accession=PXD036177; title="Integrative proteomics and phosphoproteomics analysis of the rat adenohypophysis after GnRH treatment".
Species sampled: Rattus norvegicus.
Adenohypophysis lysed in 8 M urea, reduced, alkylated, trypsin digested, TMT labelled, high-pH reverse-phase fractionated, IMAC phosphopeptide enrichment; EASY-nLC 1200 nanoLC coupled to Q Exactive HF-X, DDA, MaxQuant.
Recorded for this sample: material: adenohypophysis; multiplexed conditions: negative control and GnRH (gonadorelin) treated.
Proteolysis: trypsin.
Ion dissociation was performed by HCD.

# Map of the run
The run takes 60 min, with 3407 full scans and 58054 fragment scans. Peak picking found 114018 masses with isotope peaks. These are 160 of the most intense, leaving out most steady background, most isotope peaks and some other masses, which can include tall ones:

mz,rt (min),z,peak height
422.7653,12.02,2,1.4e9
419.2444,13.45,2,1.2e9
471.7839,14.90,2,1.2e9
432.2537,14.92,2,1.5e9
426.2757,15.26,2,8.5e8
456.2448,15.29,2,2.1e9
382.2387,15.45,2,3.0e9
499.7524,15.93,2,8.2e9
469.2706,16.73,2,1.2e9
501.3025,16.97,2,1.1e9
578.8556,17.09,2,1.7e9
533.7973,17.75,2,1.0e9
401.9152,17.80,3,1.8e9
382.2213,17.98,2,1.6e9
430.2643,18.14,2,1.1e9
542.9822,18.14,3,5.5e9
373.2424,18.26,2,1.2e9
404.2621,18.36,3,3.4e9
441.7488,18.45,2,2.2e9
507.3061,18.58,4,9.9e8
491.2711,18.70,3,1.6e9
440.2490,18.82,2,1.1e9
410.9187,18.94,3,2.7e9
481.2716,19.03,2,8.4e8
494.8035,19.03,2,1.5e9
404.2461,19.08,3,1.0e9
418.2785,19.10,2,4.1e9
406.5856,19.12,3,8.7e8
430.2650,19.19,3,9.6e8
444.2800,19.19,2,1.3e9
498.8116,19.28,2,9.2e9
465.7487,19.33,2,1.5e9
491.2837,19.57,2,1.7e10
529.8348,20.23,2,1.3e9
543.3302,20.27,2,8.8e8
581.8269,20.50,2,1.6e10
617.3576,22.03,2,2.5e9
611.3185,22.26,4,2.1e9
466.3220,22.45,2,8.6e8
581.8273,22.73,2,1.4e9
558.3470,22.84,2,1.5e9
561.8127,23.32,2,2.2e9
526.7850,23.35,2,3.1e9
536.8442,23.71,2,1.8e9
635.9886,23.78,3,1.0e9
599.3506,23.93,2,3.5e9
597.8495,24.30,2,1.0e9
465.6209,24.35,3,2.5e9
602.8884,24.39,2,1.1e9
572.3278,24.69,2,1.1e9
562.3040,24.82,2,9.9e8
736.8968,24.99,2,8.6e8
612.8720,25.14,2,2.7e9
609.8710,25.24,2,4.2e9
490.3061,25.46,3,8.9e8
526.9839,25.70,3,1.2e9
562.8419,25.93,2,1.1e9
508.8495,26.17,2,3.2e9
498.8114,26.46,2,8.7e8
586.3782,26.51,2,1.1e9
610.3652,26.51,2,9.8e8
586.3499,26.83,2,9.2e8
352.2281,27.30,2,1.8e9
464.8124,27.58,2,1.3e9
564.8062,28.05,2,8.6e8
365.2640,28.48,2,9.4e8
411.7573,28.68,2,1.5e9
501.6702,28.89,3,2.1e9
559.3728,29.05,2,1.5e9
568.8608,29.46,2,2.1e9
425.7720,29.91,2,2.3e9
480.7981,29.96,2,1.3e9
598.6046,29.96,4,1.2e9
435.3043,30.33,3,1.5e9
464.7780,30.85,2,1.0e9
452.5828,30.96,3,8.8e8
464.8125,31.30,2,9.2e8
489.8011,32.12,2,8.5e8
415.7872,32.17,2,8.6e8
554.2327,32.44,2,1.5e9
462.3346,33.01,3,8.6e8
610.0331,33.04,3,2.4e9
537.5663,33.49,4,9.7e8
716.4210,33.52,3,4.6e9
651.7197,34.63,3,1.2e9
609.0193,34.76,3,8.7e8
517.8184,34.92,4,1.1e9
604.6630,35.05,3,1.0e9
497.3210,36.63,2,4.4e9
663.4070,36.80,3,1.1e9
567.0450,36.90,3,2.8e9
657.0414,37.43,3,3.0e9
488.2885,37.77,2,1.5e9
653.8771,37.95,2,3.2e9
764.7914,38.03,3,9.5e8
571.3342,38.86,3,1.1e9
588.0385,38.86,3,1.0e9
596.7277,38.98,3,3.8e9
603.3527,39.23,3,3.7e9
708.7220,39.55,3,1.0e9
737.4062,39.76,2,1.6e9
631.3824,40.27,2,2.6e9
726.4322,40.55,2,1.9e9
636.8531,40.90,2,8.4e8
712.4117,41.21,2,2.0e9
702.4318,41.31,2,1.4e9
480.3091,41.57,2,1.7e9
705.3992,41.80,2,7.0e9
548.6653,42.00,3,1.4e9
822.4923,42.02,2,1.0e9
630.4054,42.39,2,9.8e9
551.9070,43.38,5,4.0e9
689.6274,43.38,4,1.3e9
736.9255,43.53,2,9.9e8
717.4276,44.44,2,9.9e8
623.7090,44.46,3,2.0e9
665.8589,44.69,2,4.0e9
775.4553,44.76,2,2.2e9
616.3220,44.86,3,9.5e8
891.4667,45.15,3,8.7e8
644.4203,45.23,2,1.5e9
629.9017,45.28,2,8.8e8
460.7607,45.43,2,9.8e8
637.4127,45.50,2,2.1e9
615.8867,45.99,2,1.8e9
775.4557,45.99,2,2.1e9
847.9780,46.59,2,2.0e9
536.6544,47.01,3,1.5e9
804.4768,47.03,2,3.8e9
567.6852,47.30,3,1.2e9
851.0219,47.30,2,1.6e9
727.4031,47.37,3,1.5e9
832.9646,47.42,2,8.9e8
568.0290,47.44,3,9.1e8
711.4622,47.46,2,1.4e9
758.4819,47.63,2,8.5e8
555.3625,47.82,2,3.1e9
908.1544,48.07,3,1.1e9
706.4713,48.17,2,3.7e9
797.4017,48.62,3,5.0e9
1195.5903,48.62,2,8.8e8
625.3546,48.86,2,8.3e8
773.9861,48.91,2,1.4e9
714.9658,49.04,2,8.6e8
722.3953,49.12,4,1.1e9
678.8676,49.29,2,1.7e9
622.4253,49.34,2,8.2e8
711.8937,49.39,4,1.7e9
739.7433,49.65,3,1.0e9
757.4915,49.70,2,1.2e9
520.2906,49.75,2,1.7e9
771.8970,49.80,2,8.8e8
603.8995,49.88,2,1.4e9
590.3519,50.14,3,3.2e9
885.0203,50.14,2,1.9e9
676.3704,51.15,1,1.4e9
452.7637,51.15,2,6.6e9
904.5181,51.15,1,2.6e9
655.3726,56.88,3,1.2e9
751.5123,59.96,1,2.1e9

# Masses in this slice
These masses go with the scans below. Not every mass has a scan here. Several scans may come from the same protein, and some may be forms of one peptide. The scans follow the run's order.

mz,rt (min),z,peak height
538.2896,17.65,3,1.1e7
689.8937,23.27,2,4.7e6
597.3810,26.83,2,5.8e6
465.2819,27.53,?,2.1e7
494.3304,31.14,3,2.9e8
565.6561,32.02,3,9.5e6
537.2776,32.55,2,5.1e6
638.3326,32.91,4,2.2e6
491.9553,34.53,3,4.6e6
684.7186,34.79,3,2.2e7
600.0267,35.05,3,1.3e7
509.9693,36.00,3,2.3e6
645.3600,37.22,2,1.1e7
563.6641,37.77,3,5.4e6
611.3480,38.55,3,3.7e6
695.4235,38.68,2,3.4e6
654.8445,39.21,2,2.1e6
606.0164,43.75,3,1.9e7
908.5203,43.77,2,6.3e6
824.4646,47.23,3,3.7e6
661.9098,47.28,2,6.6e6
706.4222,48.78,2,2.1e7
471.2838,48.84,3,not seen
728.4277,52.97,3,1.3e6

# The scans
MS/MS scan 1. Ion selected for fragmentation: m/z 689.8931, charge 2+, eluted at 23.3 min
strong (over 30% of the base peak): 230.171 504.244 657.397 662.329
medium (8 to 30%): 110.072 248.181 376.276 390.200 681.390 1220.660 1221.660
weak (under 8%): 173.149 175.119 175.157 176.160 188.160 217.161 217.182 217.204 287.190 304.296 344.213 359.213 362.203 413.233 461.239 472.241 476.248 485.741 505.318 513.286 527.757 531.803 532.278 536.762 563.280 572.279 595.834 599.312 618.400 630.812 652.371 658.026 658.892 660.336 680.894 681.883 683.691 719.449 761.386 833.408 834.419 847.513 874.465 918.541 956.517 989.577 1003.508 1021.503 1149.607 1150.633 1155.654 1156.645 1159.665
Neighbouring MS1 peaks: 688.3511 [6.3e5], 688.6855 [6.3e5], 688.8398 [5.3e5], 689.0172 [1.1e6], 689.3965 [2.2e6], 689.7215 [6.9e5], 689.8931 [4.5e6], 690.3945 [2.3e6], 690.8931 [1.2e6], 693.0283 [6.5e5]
Rank 1: (tmt)-C(cam)AAQTLEK(tmt)
Conf.: 0.99
From: C3H1-type domain-containing protein (Zc3h11a, A0ABK0LL44)
Marked peaks: 230.171 -> tag ion; 376.276 -> y1; 390.200 -> b1; 681.390 -> parent-NH3²⁺; 680.894 -> parent-H2O²⁺; 532.278 -> b3; 989.577 -> y7; 461.239 -> b2; 719.449 -> y4; 660.336 -> b4; 918.541 -> y6; 1003.508 -> b7; 505.318 -> y2; 618.400 -> y3; 761.386 -> b5; 362.203 -> a1; 874.465 -> b6; 847.513 -> y5

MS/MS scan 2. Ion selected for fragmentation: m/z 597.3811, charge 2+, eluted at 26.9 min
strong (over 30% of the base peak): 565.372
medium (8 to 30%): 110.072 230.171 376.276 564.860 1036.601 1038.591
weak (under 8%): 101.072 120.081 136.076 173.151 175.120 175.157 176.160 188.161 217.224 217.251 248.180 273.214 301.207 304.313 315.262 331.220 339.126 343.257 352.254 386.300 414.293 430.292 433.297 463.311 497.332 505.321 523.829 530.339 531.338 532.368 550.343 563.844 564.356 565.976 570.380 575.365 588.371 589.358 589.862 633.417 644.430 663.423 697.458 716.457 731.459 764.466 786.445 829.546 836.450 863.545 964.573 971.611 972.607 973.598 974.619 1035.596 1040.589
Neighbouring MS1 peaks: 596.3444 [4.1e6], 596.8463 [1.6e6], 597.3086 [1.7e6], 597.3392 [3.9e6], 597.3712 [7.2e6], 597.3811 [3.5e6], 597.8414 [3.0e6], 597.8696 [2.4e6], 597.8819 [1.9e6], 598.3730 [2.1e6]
Rank 1: (tmt)-TVTLSSK(tmt)
Conf.: 0.85
Other candidates: (tmt)-TVTISSK(tmt) (confidence 0.05)
From: C3H1-type domain-containing protein (Zc3h11a, A0ABK0LL44)
Marked peaks for the leading candidate: 230.171 -> tag ion; 376.276 -> y1; 331.220 -> b1; 588.371 -> parent-H2O²⁺; 550.343 -> y3; 764.466 -> y5; 863.545 -> y6; 430.292 -> b2; 531.338 -> b3; 463.311 -> y2; 663.423 -> y4; 644.430 -> b4; 731.459 -> b5

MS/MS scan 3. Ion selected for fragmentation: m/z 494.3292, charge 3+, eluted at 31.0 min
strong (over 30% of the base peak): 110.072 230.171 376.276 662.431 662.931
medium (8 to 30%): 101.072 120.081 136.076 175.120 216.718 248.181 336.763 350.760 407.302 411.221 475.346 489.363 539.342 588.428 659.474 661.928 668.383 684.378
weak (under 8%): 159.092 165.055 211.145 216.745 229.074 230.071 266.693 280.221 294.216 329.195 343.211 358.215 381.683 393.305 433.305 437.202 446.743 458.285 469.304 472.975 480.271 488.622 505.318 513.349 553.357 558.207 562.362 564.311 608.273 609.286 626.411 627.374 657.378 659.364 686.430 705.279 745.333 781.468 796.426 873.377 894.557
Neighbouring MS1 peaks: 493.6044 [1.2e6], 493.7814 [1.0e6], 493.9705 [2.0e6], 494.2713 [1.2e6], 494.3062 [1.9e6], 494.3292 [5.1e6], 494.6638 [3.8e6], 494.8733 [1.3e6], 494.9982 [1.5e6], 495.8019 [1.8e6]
Rank 1: none found

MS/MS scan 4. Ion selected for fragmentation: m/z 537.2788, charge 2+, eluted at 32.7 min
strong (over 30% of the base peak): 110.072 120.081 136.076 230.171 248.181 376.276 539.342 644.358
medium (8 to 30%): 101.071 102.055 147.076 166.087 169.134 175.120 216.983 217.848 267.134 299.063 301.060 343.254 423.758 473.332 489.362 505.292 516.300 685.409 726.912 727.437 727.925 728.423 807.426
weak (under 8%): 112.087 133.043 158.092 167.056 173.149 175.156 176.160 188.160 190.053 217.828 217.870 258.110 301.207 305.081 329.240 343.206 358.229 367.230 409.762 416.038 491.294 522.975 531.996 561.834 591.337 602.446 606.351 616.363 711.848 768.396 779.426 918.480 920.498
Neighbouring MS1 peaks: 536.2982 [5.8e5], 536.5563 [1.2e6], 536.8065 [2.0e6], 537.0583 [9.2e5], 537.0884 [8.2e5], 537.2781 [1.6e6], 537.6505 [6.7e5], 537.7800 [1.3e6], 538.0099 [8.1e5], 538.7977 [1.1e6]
Rank 1: (tmt)-QGTQYTF
Conf.: 0.55
From: FACT complex subunit SSRP1 (Ssrp1, Q04931), if the peptide is right
Marked peaks: 230.171 -> tag ion; 136.076 -> imm Y; 644.358 -> b4; 120.081 -> imm F; 166.087 -> y1; 101.071 -> imm Q; 807.426 -> b5; 516.300 -> b3; 267.134 -> y2; 779.426 -> a5; 616.363 -> a4; 358.229 -> b1

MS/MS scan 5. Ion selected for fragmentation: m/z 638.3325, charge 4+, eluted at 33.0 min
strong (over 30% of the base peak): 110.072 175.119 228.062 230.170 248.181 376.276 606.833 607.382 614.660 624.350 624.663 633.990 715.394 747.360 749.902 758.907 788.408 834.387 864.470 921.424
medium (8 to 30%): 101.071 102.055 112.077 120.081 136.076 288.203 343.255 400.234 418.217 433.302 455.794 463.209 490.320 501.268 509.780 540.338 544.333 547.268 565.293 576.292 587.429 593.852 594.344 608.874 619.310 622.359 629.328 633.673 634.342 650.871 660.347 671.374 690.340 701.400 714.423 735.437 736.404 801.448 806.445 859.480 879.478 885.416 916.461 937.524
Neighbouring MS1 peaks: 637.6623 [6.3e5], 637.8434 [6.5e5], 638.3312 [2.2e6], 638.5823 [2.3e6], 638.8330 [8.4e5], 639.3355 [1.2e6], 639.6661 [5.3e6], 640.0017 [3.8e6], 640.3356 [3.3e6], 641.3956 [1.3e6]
Rank 1: (tmt)-K(tmt)PPEFEGGESLSSGNLC(cam)QR
Conf.: 0.99
From: Serine/threonine-protein kinase MARK1 (Mark1, O08678)
Marked peaks: 715.394 -> b9²⁺; 758.907 -> b10²⁺; 230.170 -> tag ion; 749.902 -> b10-H2O²⁺; 921.424 -> y8; 175.119 -> y1; 747.360 -> y6; 834.387 -> y7; 593.852 -> b6²⁺; 463.209 -> y3; 650.871 -> b8²⁺; 690.340 -> y5; 587.429 -> b1; 622.359 -> b7²⁺; 102.055 -> imm E; 576.292 -> y4; 120.081 -> imm F; 101.071 -> imm Q; 455.794 -> b4²⁺; 806.445 -> b11-H2O²⁺

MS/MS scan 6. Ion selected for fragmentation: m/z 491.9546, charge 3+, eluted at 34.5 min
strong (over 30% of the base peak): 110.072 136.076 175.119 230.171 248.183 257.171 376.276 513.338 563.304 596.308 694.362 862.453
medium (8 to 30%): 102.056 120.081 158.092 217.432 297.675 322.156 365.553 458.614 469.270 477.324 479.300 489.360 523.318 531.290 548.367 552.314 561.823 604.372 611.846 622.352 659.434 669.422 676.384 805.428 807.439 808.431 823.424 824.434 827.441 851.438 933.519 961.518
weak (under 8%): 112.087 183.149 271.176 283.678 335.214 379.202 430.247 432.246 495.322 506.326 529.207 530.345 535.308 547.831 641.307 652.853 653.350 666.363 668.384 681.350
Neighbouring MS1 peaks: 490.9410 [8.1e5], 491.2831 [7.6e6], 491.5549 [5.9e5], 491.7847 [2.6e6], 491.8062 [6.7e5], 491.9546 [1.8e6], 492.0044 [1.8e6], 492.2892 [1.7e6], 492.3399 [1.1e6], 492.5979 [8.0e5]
Rank 1: (tmt)-FGELEGVHK(tmt)
Conf.: 0.99
From: Cytidine and dCMP deaminase domain-containing protein 1 (Cdadc1, A0ABK0LUG3)
Marked peaks: 376.276 -> y1; 110.072 -> imm H; 230.171 -> tag ion; 257.171 -> y2²⁺; 513.338 -> y2; 862.453 -> b6; 563.304 -> b3; 676.384 -> b4; 102.056 -> imm E; 120.081 -> imm F; 805.428 -> b5; 961.518 -> b7; 669.422 -> y4; 933.519 -> a7; 335.214 -> y4²⁺; 535.308 -> a3; 495.322 -> y2-H2O

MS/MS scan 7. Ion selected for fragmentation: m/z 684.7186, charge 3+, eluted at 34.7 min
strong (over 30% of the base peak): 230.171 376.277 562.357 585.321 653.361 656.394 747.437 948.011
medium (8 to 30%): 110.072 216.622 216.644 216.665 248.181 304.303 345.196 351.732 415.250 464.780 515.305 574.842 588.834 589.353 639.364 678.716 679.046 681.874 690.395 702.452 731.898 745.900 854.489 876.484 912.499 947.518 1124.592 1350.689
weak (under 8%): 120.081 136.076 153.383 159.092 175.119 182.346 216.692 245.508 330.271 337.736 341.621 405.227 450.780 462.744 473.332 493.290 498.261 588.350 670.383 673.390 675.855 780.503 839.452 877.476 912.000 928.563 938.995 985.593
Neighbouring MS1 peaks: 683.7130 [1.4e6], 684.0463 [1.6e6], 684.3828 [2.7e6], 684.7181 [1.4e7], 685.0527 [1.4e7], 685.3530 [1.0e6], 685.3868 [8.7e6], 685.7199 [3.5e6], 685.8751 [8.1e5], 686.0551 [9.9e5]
Rank 1: (tmt)-DK(tmt)PETFEGQWK(tmt)
Conf.: 0.99
From: Methylsterol monooxygenase 1 (Msmo1, O35532)
Marked peaks: 230.171 -> tag ion; 376.277 -> y1; 653.361 -> b7²⁺; 747.437 -> y4; 562.357 -> y2; 345.196 -> b1; 679.046 -> parent-NH3³⁺; 745.900 -> b9²⁺; 464.780 -> b4²⁺; 876.484 -> y5; 515.305 -> b5²⁺; 351.732 -> b2²⁺; 588.834 -> b6²⁺; 854.489 -> y10²⁺; 1350.689 -> y9; 678.716 -> parent-H2O³⁺; 702.452 -> b2; 681.874 -> b8²⁺; 1124.592 -> y7; 928.563 -> b4; 120.081 -> imm F; 159.092 -> imm W; 673.390 -> y3-NH3; 675.855 -> y9²⁺

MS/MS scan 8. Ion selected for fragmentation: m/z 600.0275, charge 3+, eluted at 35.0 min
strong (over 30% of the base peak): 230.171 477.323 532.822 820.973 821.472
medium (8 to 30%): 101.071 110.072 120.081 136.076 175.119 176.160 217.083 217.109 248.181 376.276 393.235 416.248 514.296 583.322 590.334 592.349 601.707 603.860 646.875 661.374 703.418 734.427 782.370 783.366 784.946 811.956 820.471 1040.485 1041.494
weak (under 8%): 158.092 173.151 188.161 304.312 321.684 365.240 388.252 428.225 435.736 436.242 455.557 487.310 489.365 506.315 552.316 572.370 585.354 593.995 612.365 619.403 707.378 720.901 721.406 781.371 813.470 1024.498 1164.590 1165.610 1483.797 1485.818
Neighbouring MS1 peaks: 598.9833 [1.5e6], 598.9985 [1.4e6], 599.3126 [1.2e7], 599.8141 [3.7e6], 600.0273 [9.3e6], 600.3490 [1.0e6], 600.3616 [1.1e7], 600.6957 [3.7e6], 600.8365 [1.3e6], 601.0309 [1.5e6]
Rank 1: (tmt)-YLLDK(tmt)DDTK(tmt)
Conf.: 0.99
From: Nuclear receptor coactivator (Ncoa2, F1MA61)
Marked peaks: 230.171 -> tag ion; 477.323 -> y2; 532.822 -> y5²⁺; 734.427 -> b4; 376.276 -> y1; 661.374 -> b7²⁺; 393.235 -> b1; 592.349 -> y3; 703.418 -> y8²⁺; 590.334 -> y6²⁺; 136.076 -> imm Y; 603.860 -> b6²⁺; 646.875 -> y7²⁺; 506.315 -> b2; 365.240 -> a1; 707.378 -> y4; 619.403 -> b3

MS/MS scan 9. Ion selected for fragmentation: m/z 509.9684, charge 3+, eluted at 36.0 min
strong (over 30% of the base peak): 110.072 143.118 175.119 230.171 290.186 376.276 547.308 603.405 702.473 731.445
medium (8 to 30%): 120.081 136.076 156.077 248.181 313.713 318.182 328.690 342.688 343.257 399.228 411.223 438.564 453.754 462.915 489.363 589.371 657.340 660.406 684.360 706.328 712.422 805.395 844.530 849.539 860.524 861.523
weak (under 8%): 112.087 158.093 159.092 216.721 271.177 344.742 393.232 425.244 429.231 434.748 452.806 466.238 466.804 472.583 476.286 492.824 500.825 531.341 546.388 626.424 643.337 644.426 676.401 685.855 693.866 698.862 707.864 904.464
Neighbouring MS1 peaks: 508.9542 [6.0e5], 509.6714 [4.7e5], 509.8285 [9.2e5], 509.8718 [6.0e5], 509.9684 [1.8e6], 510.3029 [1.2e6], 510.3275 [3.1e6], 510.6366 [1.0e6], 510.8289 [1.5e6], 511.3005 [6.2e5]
Rank 1: (tmt)-YPGHLAAITLSR
Conf.: 0.99
From: Actin-related protein 5 (Actr5, D3ZAQ1)
Marked peaks: 110.072 -> imm H; 731.445 -> y7; 175.119 -> y1; 547.308 -> b3; 230.171 -> tag ion; 342.688 -> b4²⁺; 660.406 -> y6; 844.530 -> y8; 684.360 -> b4; 136.076 -> imm Y; 399.228 -> b5²⁺; 589.371 -> y5; 476.286 -> y4; 158.093 -> y1-NH3; 434.748 -> b6²⁺; 393.232 -> b1; 112.087 -> imm R-NH3

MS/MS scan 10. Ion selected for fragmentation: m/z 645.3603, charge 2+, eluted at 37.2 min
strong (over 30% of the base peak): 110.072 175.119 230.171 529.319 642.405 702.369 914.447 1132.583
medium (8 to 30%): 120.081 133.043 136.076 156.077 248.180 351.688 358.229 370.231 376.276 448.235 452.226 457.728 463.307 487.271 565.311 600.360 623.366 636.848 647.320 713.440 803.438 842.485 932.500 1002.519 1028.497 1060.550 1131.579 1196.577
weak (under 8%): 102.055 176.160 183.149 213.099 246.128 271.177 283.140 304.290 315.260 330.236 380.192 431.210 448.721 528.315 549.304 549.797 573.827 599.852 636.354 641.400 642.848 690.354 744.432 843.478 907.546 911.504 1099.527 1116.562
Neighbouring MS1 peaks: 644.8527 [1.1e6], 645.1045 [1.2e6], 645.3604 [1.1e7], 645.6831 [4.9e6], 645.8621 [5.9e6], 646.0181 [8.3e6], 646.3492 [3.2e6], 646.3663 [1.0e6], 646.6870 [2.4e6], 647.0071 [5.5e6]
Rank 1: (tmt)-QELLEC(cam)IR
Conf.: 0.99
From: Branched-chain-amino-acid aminotransferase, mitochondrial (Bcat2, O35854)
Marked peaks: 230.171 -> tag ion; 175.119 -> y1; 842.485 -> b5; 487.271 -> b2; 713.440 -> b4; 1002.519 -> b6; 600.360 -> b3; 932.500 -> y7; 448.235 -> y3; 803.438 -> y6; 133.043 -> imm C(cam); 358.229 -> b1; 636.848 -> parent-NH3²⁺; 330.236 -> a1; 271.177 -> y2-NH3; 690.354 -> y5; 102.055 -> imm E; 431.210 -> y3-NH3; 636.354 -> parent-H2O²⁺
Apparently also in the isolation window: (tmt)-IADLPPANPDHIGGYR (3+), giving 452.226 -> y4; 529.319 -> b3; 565.311 -> y5; 642.405 -> b4; 702.369 -> y6; 907.546 -> b7; 914.447 -> y8; 1028.497 -> y9; 1099.527 -> y10; 1196.577 -> y11

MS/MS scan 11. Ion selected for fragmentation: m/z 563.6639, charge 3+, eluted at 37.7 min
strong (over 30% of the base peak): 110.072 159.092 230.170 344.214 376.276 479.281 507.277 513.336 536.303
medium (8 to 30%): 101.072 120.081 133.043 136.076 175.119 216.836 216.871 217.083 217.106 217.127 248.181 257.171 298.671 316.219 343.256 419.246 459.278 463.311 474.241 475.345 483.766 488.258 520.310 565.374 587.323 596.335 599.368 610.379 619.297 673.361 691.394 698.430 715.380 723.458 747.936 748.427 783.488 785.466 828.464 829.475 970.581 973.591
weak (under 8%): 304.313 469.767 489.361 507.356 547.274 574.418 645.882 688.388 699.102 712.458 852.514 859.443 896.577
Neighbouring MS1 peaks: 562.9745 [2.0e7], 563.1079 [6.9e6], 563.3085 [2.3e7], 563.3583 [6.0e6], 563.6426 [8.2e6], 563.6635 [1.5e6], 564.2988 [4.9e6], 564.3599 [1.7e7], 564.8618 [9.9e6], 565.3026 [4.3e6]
Rank 1: (tmt)-TQHLQELFSK(tmt)
Conf.: 0.99
From: Probable ATP-dependent RNA helicase DDX20 (Ddx20, F1MAM8)
Marked peaks: 110.072 -> imm H; 230.170 -> tag ion; 376.276 -> y1; 463.311 -> y2; 610.379 -> y3; 483.766 -> b6²⁺; 596.335 -> b3; 101.072 -> imm Q; 419.246 -> b5²⁺; 459.278 -> b2; 723.458 -> y4; 298.671 -> b3²⁺; 120.081 -> imm F; 852.514 -> y5

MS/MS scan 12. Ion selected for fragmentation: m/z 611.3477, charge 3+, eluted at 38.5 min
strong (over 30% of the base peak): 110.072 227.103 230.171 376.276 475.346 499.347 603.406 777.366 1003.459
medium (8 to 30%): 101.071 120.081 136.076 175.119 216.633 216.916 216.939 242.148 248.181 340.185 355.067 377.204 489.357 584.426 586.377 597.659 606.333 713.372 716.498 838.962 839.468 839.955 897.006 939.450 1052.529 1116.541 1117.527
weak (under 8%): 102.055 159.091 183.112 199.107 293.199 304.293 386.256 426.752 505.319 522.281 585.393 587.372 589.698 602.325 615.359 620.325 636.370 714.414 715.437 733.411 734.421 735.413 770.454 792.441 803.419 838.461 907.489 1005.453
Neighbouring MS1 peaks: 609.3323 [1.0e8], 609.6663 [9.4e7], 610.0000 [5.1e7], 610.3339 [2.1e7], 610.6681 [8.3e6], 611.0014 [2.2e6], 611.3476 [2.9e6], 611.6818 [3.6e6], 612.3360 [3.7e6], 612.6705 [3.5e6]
Rank 1: (tmt)-M(ox)PSSEPELIQVK(tmt)
Conf.: 0.99
From: Neutral amino acid transporter B(0) (Slc1a5, D3ZJ25)
Marked peaks: 376.276 -> y1; 603.406 -> y3; 777.366 -> b5; 475.346 -> y2; 230.171 -> tag ion; 1003.459 -> b7; 586.377 -> y3-NH3; 716.498 -> y4; 1116.541 -> b8; 713.372 -> b5-CH4SO; 101.071 -> imm Q; 377.204 -> b1; 340.185 -> internal-PEL; 102.055 -> imm E; 585.393 -> y3-H2O; 636.370 -> y9²⁺

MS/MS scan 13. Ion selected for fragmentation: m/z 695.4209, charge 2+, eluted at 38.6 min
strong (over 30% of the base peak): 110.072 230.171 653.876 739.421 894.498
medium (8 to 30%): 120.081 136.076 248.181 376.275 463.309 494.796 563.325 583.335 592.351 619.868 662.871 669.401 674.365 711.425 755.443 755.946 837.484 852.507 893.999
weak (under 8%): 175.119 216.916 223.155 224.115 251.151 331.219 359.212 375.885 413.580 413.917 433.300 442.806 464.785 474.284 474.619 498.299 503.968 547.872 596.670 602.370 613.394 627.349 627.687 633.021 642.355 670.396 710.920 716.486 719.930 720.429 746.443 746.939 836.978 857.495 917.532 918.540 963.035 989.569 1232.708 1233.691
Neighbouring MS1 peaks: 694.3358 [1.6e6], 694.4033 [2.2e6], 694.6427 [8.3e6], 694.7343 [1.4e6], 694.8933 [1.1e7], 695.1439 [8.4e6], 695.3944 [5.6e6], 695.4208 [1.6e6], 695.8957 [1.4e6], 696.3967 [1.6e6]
Rank 1: (tmt)-ESVEIINK(tmt)
Conf.: 0.50
Other candidates: (tmt)-EISDLVQK(tmt) (confidence 0.10)
Marked peaks for the leading candidate: 230.171 -> tag ion; 376.275 -> y1; 674.365 -> b4; 716.486 -> y4; 359.212 -> b1; 331.219 -> a1

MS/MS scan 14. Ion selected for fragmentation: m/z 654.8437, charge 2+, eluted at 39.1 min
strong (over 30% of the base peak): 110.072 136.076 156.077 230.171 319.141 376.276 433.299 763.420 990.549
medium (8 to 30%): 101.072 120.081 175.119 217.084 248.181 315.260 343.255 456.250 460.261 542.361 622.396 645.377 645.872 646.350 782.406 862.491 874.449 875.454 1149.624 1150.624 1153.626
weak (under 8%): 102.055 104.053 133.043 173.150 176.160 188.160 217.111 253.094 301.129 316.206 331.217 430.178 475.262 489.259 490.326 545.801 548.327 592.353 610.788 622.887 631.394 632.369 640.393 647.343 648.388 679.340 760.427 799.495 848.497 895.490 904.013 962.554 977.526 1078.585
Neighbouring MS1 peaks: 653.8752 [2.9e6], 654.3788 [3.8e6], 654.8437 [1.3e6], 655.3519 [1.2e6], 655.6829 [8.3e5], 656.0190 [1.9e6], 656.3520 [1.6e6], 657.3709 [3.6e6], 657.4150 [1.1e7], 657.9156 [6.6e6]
Rank 1: (tmt)-IFGTDVQYH
Conf.: 0.99
From: Methylsterol monooxygenase 1 (Msmo1, O35532)
Marked peaks: 156.077 -> y1; 110.072 -> imm H; 230.171 -> tag ion; 763.420 -> b5; 136.076 -> imm Y; 990.549 -> b7; 319.141 -> y2; 862.491 -> b6; 343.255 -> b1; 120.081 -> imm F; 101.072 -> imm Q; 315.260 -> a1; 217.084 -> internal-TD; 962.554 -> a7; 301.129 -> y2-H2O; 490.326 -> b2; 648.388 -> b4; 430.178 -> y3-NH3

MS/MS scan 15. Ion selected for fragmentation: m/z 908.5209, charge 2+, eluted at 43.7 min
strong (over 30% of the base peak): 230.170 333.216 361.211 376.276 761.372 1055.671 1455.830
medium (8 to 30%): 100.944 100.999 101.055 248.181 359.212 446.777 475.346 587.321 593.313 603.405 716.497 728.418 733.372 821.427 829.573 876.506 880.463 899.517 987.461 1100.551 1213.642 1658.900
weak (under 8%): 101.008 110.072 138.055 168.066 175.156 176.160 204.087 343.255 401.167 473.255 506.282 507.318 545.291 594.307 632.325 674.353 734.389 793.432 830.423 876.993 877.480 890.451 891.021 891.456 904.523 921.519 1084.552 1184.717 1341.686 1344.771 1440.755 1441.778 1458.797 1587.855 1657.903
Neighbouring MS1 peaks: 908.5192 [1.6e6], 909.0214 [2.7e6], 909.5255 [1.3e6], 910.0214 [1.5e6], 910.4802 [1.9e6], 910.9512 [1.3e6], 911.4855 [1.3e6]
Relative to scan 12, the neutral mass is about 15.99 Da lighter. Recurring here: scan 12's y1, y2, y3 and y4. Moved by the same mass: scan 12's b1 to 361.211, b5 to 761.372, b7 to 987.461, b8 to 1100.551.
Rank 1: (tmt)-MPSSEPELIQVK(tmt)
Conf.: 0.99
From: Neutral amino acid transporter B(0) (Slc1a5, D3ZJ25)
Marked peaks: 361.211 -> b1; 230.170 -> tag ion; 376.276 -> y1; 1455.830 -> y11; 1055.671 -> y7; 761.372 -> b5; 333.216 -> a1; 603.405 -> y3; 475.346 -> y2; 728.418 -> y11²⁺; 716.497 -> y4; 1213.642 -> b9; 987.461 -> b7; 899.517 -> parent-H2O²⁺; 1100.551 -> b8; 829.573 -> y5; 733.372 -> a5; 1341.686 -> b10; 632.325 -> b4; 1440.755 -> b11; 401.167 -> internal-PSSE; 545.291 -> b3; 1184.717 -> y8

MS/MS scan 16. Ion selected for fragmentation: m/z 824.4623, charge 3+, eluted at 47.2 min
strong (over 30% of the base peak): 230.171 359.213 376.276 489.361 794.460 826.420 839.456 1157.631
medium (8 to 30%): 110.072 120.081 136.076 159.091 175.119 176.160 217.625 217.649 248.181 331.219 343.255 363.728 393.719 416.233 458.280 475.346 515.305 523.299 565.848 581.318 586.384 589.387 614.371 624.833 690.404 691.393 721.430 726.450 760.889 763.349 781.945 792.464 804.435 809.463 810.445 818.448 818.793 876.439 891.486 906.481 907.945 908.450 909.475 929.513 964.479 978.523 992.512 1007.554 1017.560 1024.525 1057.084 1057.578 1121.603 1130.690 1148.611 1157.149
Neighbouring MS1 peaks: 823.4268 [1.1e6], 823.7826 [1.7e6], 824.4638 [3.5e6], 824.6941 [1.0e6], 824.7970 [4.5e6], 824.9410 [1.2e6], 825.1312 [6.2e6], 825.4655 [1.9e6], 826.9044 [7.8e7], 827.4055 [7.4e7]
Rank 1: no confident match

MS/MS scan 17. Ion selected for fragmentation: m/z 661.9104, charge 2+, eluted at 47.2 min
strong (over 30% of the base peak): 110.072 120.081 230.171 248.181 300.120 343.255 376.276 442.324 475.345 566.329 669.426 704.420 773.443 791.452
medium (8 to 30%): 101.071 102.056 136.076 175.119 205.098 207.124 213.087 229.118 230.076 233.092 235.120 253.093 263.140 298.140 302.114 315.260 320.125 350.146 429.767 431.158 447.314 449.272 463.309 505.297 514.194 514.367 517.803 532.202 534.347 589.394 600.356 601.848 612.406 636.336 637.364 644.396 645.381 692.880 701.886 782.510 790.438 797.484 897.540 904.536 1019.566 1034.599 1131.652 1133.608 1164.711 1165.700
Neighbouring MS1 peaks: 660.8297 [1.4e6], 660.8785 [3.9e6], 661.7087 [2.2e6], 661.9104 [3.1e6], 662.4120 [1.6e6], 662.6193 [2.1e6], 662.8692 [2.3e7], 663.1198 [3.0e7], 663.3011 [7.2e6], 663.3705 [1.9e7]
Rank 1: (tmt)-LQELFSK(tmt)
Conf.: 0.95
From: Probable ATP-dependent RNA helicase DDX20 (Ddx20, F1MAM8)
Marked peaks: 376.276 -> y1; 230.171 -> tag ion; 120.081 -> imm F; 343.255 -> b1; 315.260 -> a1; 600.356 -> b3; 102.056 -> imm E; 101.071 -> imm Q; 463.309 -> y2
Apparently also in the isolation window: (tmt)-IVFDSIDNLEAAPHDIGHVK(tmt) (4+), giving 442.324 -> b2; 475.345 -> y2; 589.394 -> b3; 612.406 -> y3; 669.426 -> y4; 704.420 -> b4; 782.510 -> y5; 791.452 -> b5; 897.540 -> y6; 904.536 -> b6; 1019.566 -> b7; 1034.599 -> y7; 1131.652 -> y8; 1133.608 -> b8

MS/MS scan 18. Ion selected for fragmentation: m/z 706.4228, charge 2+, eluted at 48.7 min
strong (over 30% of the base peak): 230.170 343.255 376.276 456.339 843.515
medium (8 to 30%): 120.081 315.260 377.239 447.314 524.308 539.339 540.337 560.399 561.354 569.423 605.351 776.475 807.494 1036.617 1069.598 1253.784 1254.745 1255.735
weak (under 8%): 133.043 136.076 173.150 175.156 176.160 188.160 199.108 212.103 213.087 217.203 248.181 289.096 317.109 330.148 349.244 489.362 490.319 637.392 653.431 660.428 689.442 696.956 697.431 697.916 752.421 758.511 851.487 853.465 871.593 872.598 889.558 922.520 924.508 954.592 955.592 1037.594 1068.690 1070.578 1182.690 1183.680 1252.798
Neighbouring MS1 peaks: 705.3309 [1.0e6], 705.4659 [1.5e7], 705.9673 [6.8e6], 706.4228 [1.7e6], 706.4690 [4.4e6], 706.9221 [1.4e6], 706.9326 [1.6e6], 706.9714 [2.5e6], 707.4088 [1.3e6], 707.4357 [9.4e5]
Rank 1: (tmt)-LFDFVNAK(tmt)
Conf.: 0.99
From: FACT complex subunit SSRP1 (Ssrp1, Q04931)
Marked peaks: 230.170 -> tag ion; 343.255 -> b1; 376.276 -> y1; 605.351 -> b3; 315.260 -> a1; 807.494 -> y5; 561.354 -> y3; 447.314 -> y2; 1069.598 -> y7; 120.081 -> imm F; 851.487 -> b5; 752.421 -> b4; 660.428 -> y4; 490.319 -> b2; 922.520 -> y6

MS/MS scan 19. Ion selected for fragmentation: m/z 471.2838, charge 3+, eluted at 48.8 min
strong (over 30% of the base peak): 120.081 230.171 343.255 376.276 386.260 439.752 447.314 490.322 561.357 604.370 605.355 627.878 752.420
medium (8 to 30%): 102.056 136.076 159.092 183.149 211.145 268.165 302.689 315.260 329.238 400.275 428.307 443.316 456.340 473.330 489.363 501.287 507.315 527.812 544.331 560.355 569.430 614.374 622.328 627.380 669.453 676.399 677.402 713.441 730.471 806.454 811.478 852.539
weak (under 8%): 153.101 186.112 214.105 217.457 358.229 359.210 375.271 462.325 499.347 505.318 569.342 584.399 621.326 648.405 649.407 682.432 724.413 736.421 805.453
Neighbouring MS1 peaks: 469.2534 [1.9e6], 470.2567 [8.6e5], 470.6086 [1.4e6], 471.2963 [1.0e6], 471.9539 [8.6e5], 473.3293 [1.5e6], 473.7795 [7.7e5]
Same neutral mass as scan 18, in a different charge state and at about the same time. The peaks in common include scan 18's b1, b2, b3, b4, y1, y2 and y3.
Rank 1: (tmt)-LFDFVNAK(tmt)
Conf.: 0.99
From: FACT complex subunit SSRP1 (Ssrp1, Q04931)
Marked peaks: 376.276 -> y1; 605.355 -> b3; 230.171 -> tag ion; 120.081 -> imm F; 561.357 -> y3; 752.420 -> b4; 447.314 -> y2; 343.255 -> b1; 490.322 -> b2; 544.331 -> y3-NH3; 315.260 -> a1; 462.325 -> a2

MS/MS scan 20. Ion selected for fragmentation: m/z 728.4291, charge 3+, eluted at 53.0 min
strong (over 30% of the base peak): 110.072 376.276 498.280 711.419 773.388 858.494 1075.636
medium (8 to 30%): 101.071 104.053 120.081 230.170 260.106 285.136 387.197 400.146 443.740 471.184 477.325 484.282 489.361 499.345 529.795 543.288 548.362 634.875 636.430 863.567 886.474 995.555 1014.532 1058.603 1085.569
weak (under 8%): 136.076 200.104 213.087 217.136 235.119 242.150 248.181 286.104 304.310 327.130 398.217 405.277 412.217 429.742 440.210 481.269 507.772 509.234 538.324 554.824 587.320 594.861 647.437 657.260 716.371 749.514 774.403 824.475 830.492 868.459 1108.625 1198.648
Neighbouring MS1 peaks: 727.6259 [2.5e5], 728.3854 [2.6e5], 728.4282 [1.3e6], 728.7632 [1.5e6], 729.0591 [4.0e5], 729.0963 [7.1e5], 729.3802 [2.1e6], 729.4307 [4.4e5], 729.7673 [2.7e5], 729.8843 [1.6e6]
Rank 1: (tmt)-VGLPDFHIPDNLFLK(tmt)
Conf.: 0.99
From: Apolipoprotein B-100 (Apob, Q7TMA5)
Marked peaks: 110.072 -> imm H; 858.494 -> b6; 1075.636 -> y7; 498.280 -> b7²⁺; 711.419 -> b5; 376.276 -> y1; 120.081 -> imm F; 636.430 -> y3; 489.361 -> y2; 230.170 -> tag ion; 995.555 -> b7; 499.345 -> b3; 1058.603 -> y7-NH3; 285.136 -> internal-FH; 327.130 -> internal-PDN; 554.824 -> b8²⁺; 749.514 -> y4; 398.217 -> internal-FHI; 213.087 -> internal-PD; 594.861 -> y8²⁺; 538.324 -> y7²⁺

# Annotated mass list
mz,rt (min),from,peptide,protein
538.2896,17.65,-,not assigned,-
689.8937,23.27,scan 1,(tmt)-C(cam)AAQTLEK(tmt),Zc3h11a
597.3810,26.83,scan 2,(tmt)-TVTLSSK(tmt),Zc3h11a
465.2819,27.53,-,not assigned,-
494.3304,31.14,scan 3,not assigned,-
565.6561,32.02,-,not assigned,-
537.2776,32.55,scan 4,(tmt)-QGTQYTF (uncertain),"Ssrp1, if the peptide is right"
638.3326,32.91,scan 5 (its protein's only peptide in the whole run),(tmt)-K(tmt)PPEFEGGESLSSGNLC(cam)QR,Mark1 (rests on one peptide)
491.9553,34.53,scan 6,(tmt)-FGELEGVHK(tmt),Cdadc1
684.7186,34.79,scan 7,(tmt)-DK(tmt)PETFEGQWK(tmt),Msmo1
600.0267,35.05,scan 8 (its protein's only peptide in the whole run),(tmt)-YLLDK(tmt)DDTK(tmt),Ncoa2 (rests on one peptide)
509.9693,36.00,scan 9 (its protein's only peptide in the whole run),(tmt)-YPGHLAAITLSR,Actr5 (rests on one peptide)
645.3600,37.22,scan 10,(tmt)-QELLEC(cam)IR,Bcat2
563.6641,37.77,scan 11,(tmt)-TQHLQELFSK(tmt),Ddx20
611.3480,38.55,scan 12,(tmt)-M(ox)PSSEPELIQVK(tmt),Slc1a5
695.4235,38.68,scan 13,(tmt)-ESVEIINK(tmt) (uncertain),-
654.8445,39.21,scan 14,(tmt)-IFGTDVQYH,Msmo1
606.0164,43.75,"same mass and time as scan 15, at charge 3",(tmt)-MPSSEPELIQVK(tmt),Slc1a5
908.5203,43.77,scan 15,(tmt)-MPSSEPELIQVK(tmt),Slc1a5
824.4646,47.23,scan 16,not assigned,-
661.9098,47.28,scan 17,(tmt)-LQELFSK(tmt),Ddx20
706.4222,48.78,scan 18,(tmt)-LFDFVNAK(tmt),Ssrp1
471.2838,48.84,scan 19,(tmt)-LFDFVNAK(tmt),Ssrp1
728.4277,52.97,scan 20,(tmt)-VGLPDFHIPDNLFLK(tmt),Apob

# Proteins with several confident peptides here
- Scans 1 and 2: 2 peptides of C3H1-type domain-containing protein (Zc3h11a, A0ABK0LL44). These scans cover residues 277-283 and 633-640 of its 807 residues.
- Scans 7 and 14: 2 peptides of Methylsterol monooxygenase 1 (Msmo1, O35532). These scans cover residues 86-96 and 271-279 of its 293 residues.
- Scans 11 and 17: 2 peptides of Probable ATP-dependent RNA helicase DDX20 (Ddx20, F1MAM8). These scans cover residues 297-306 of its 824 residues.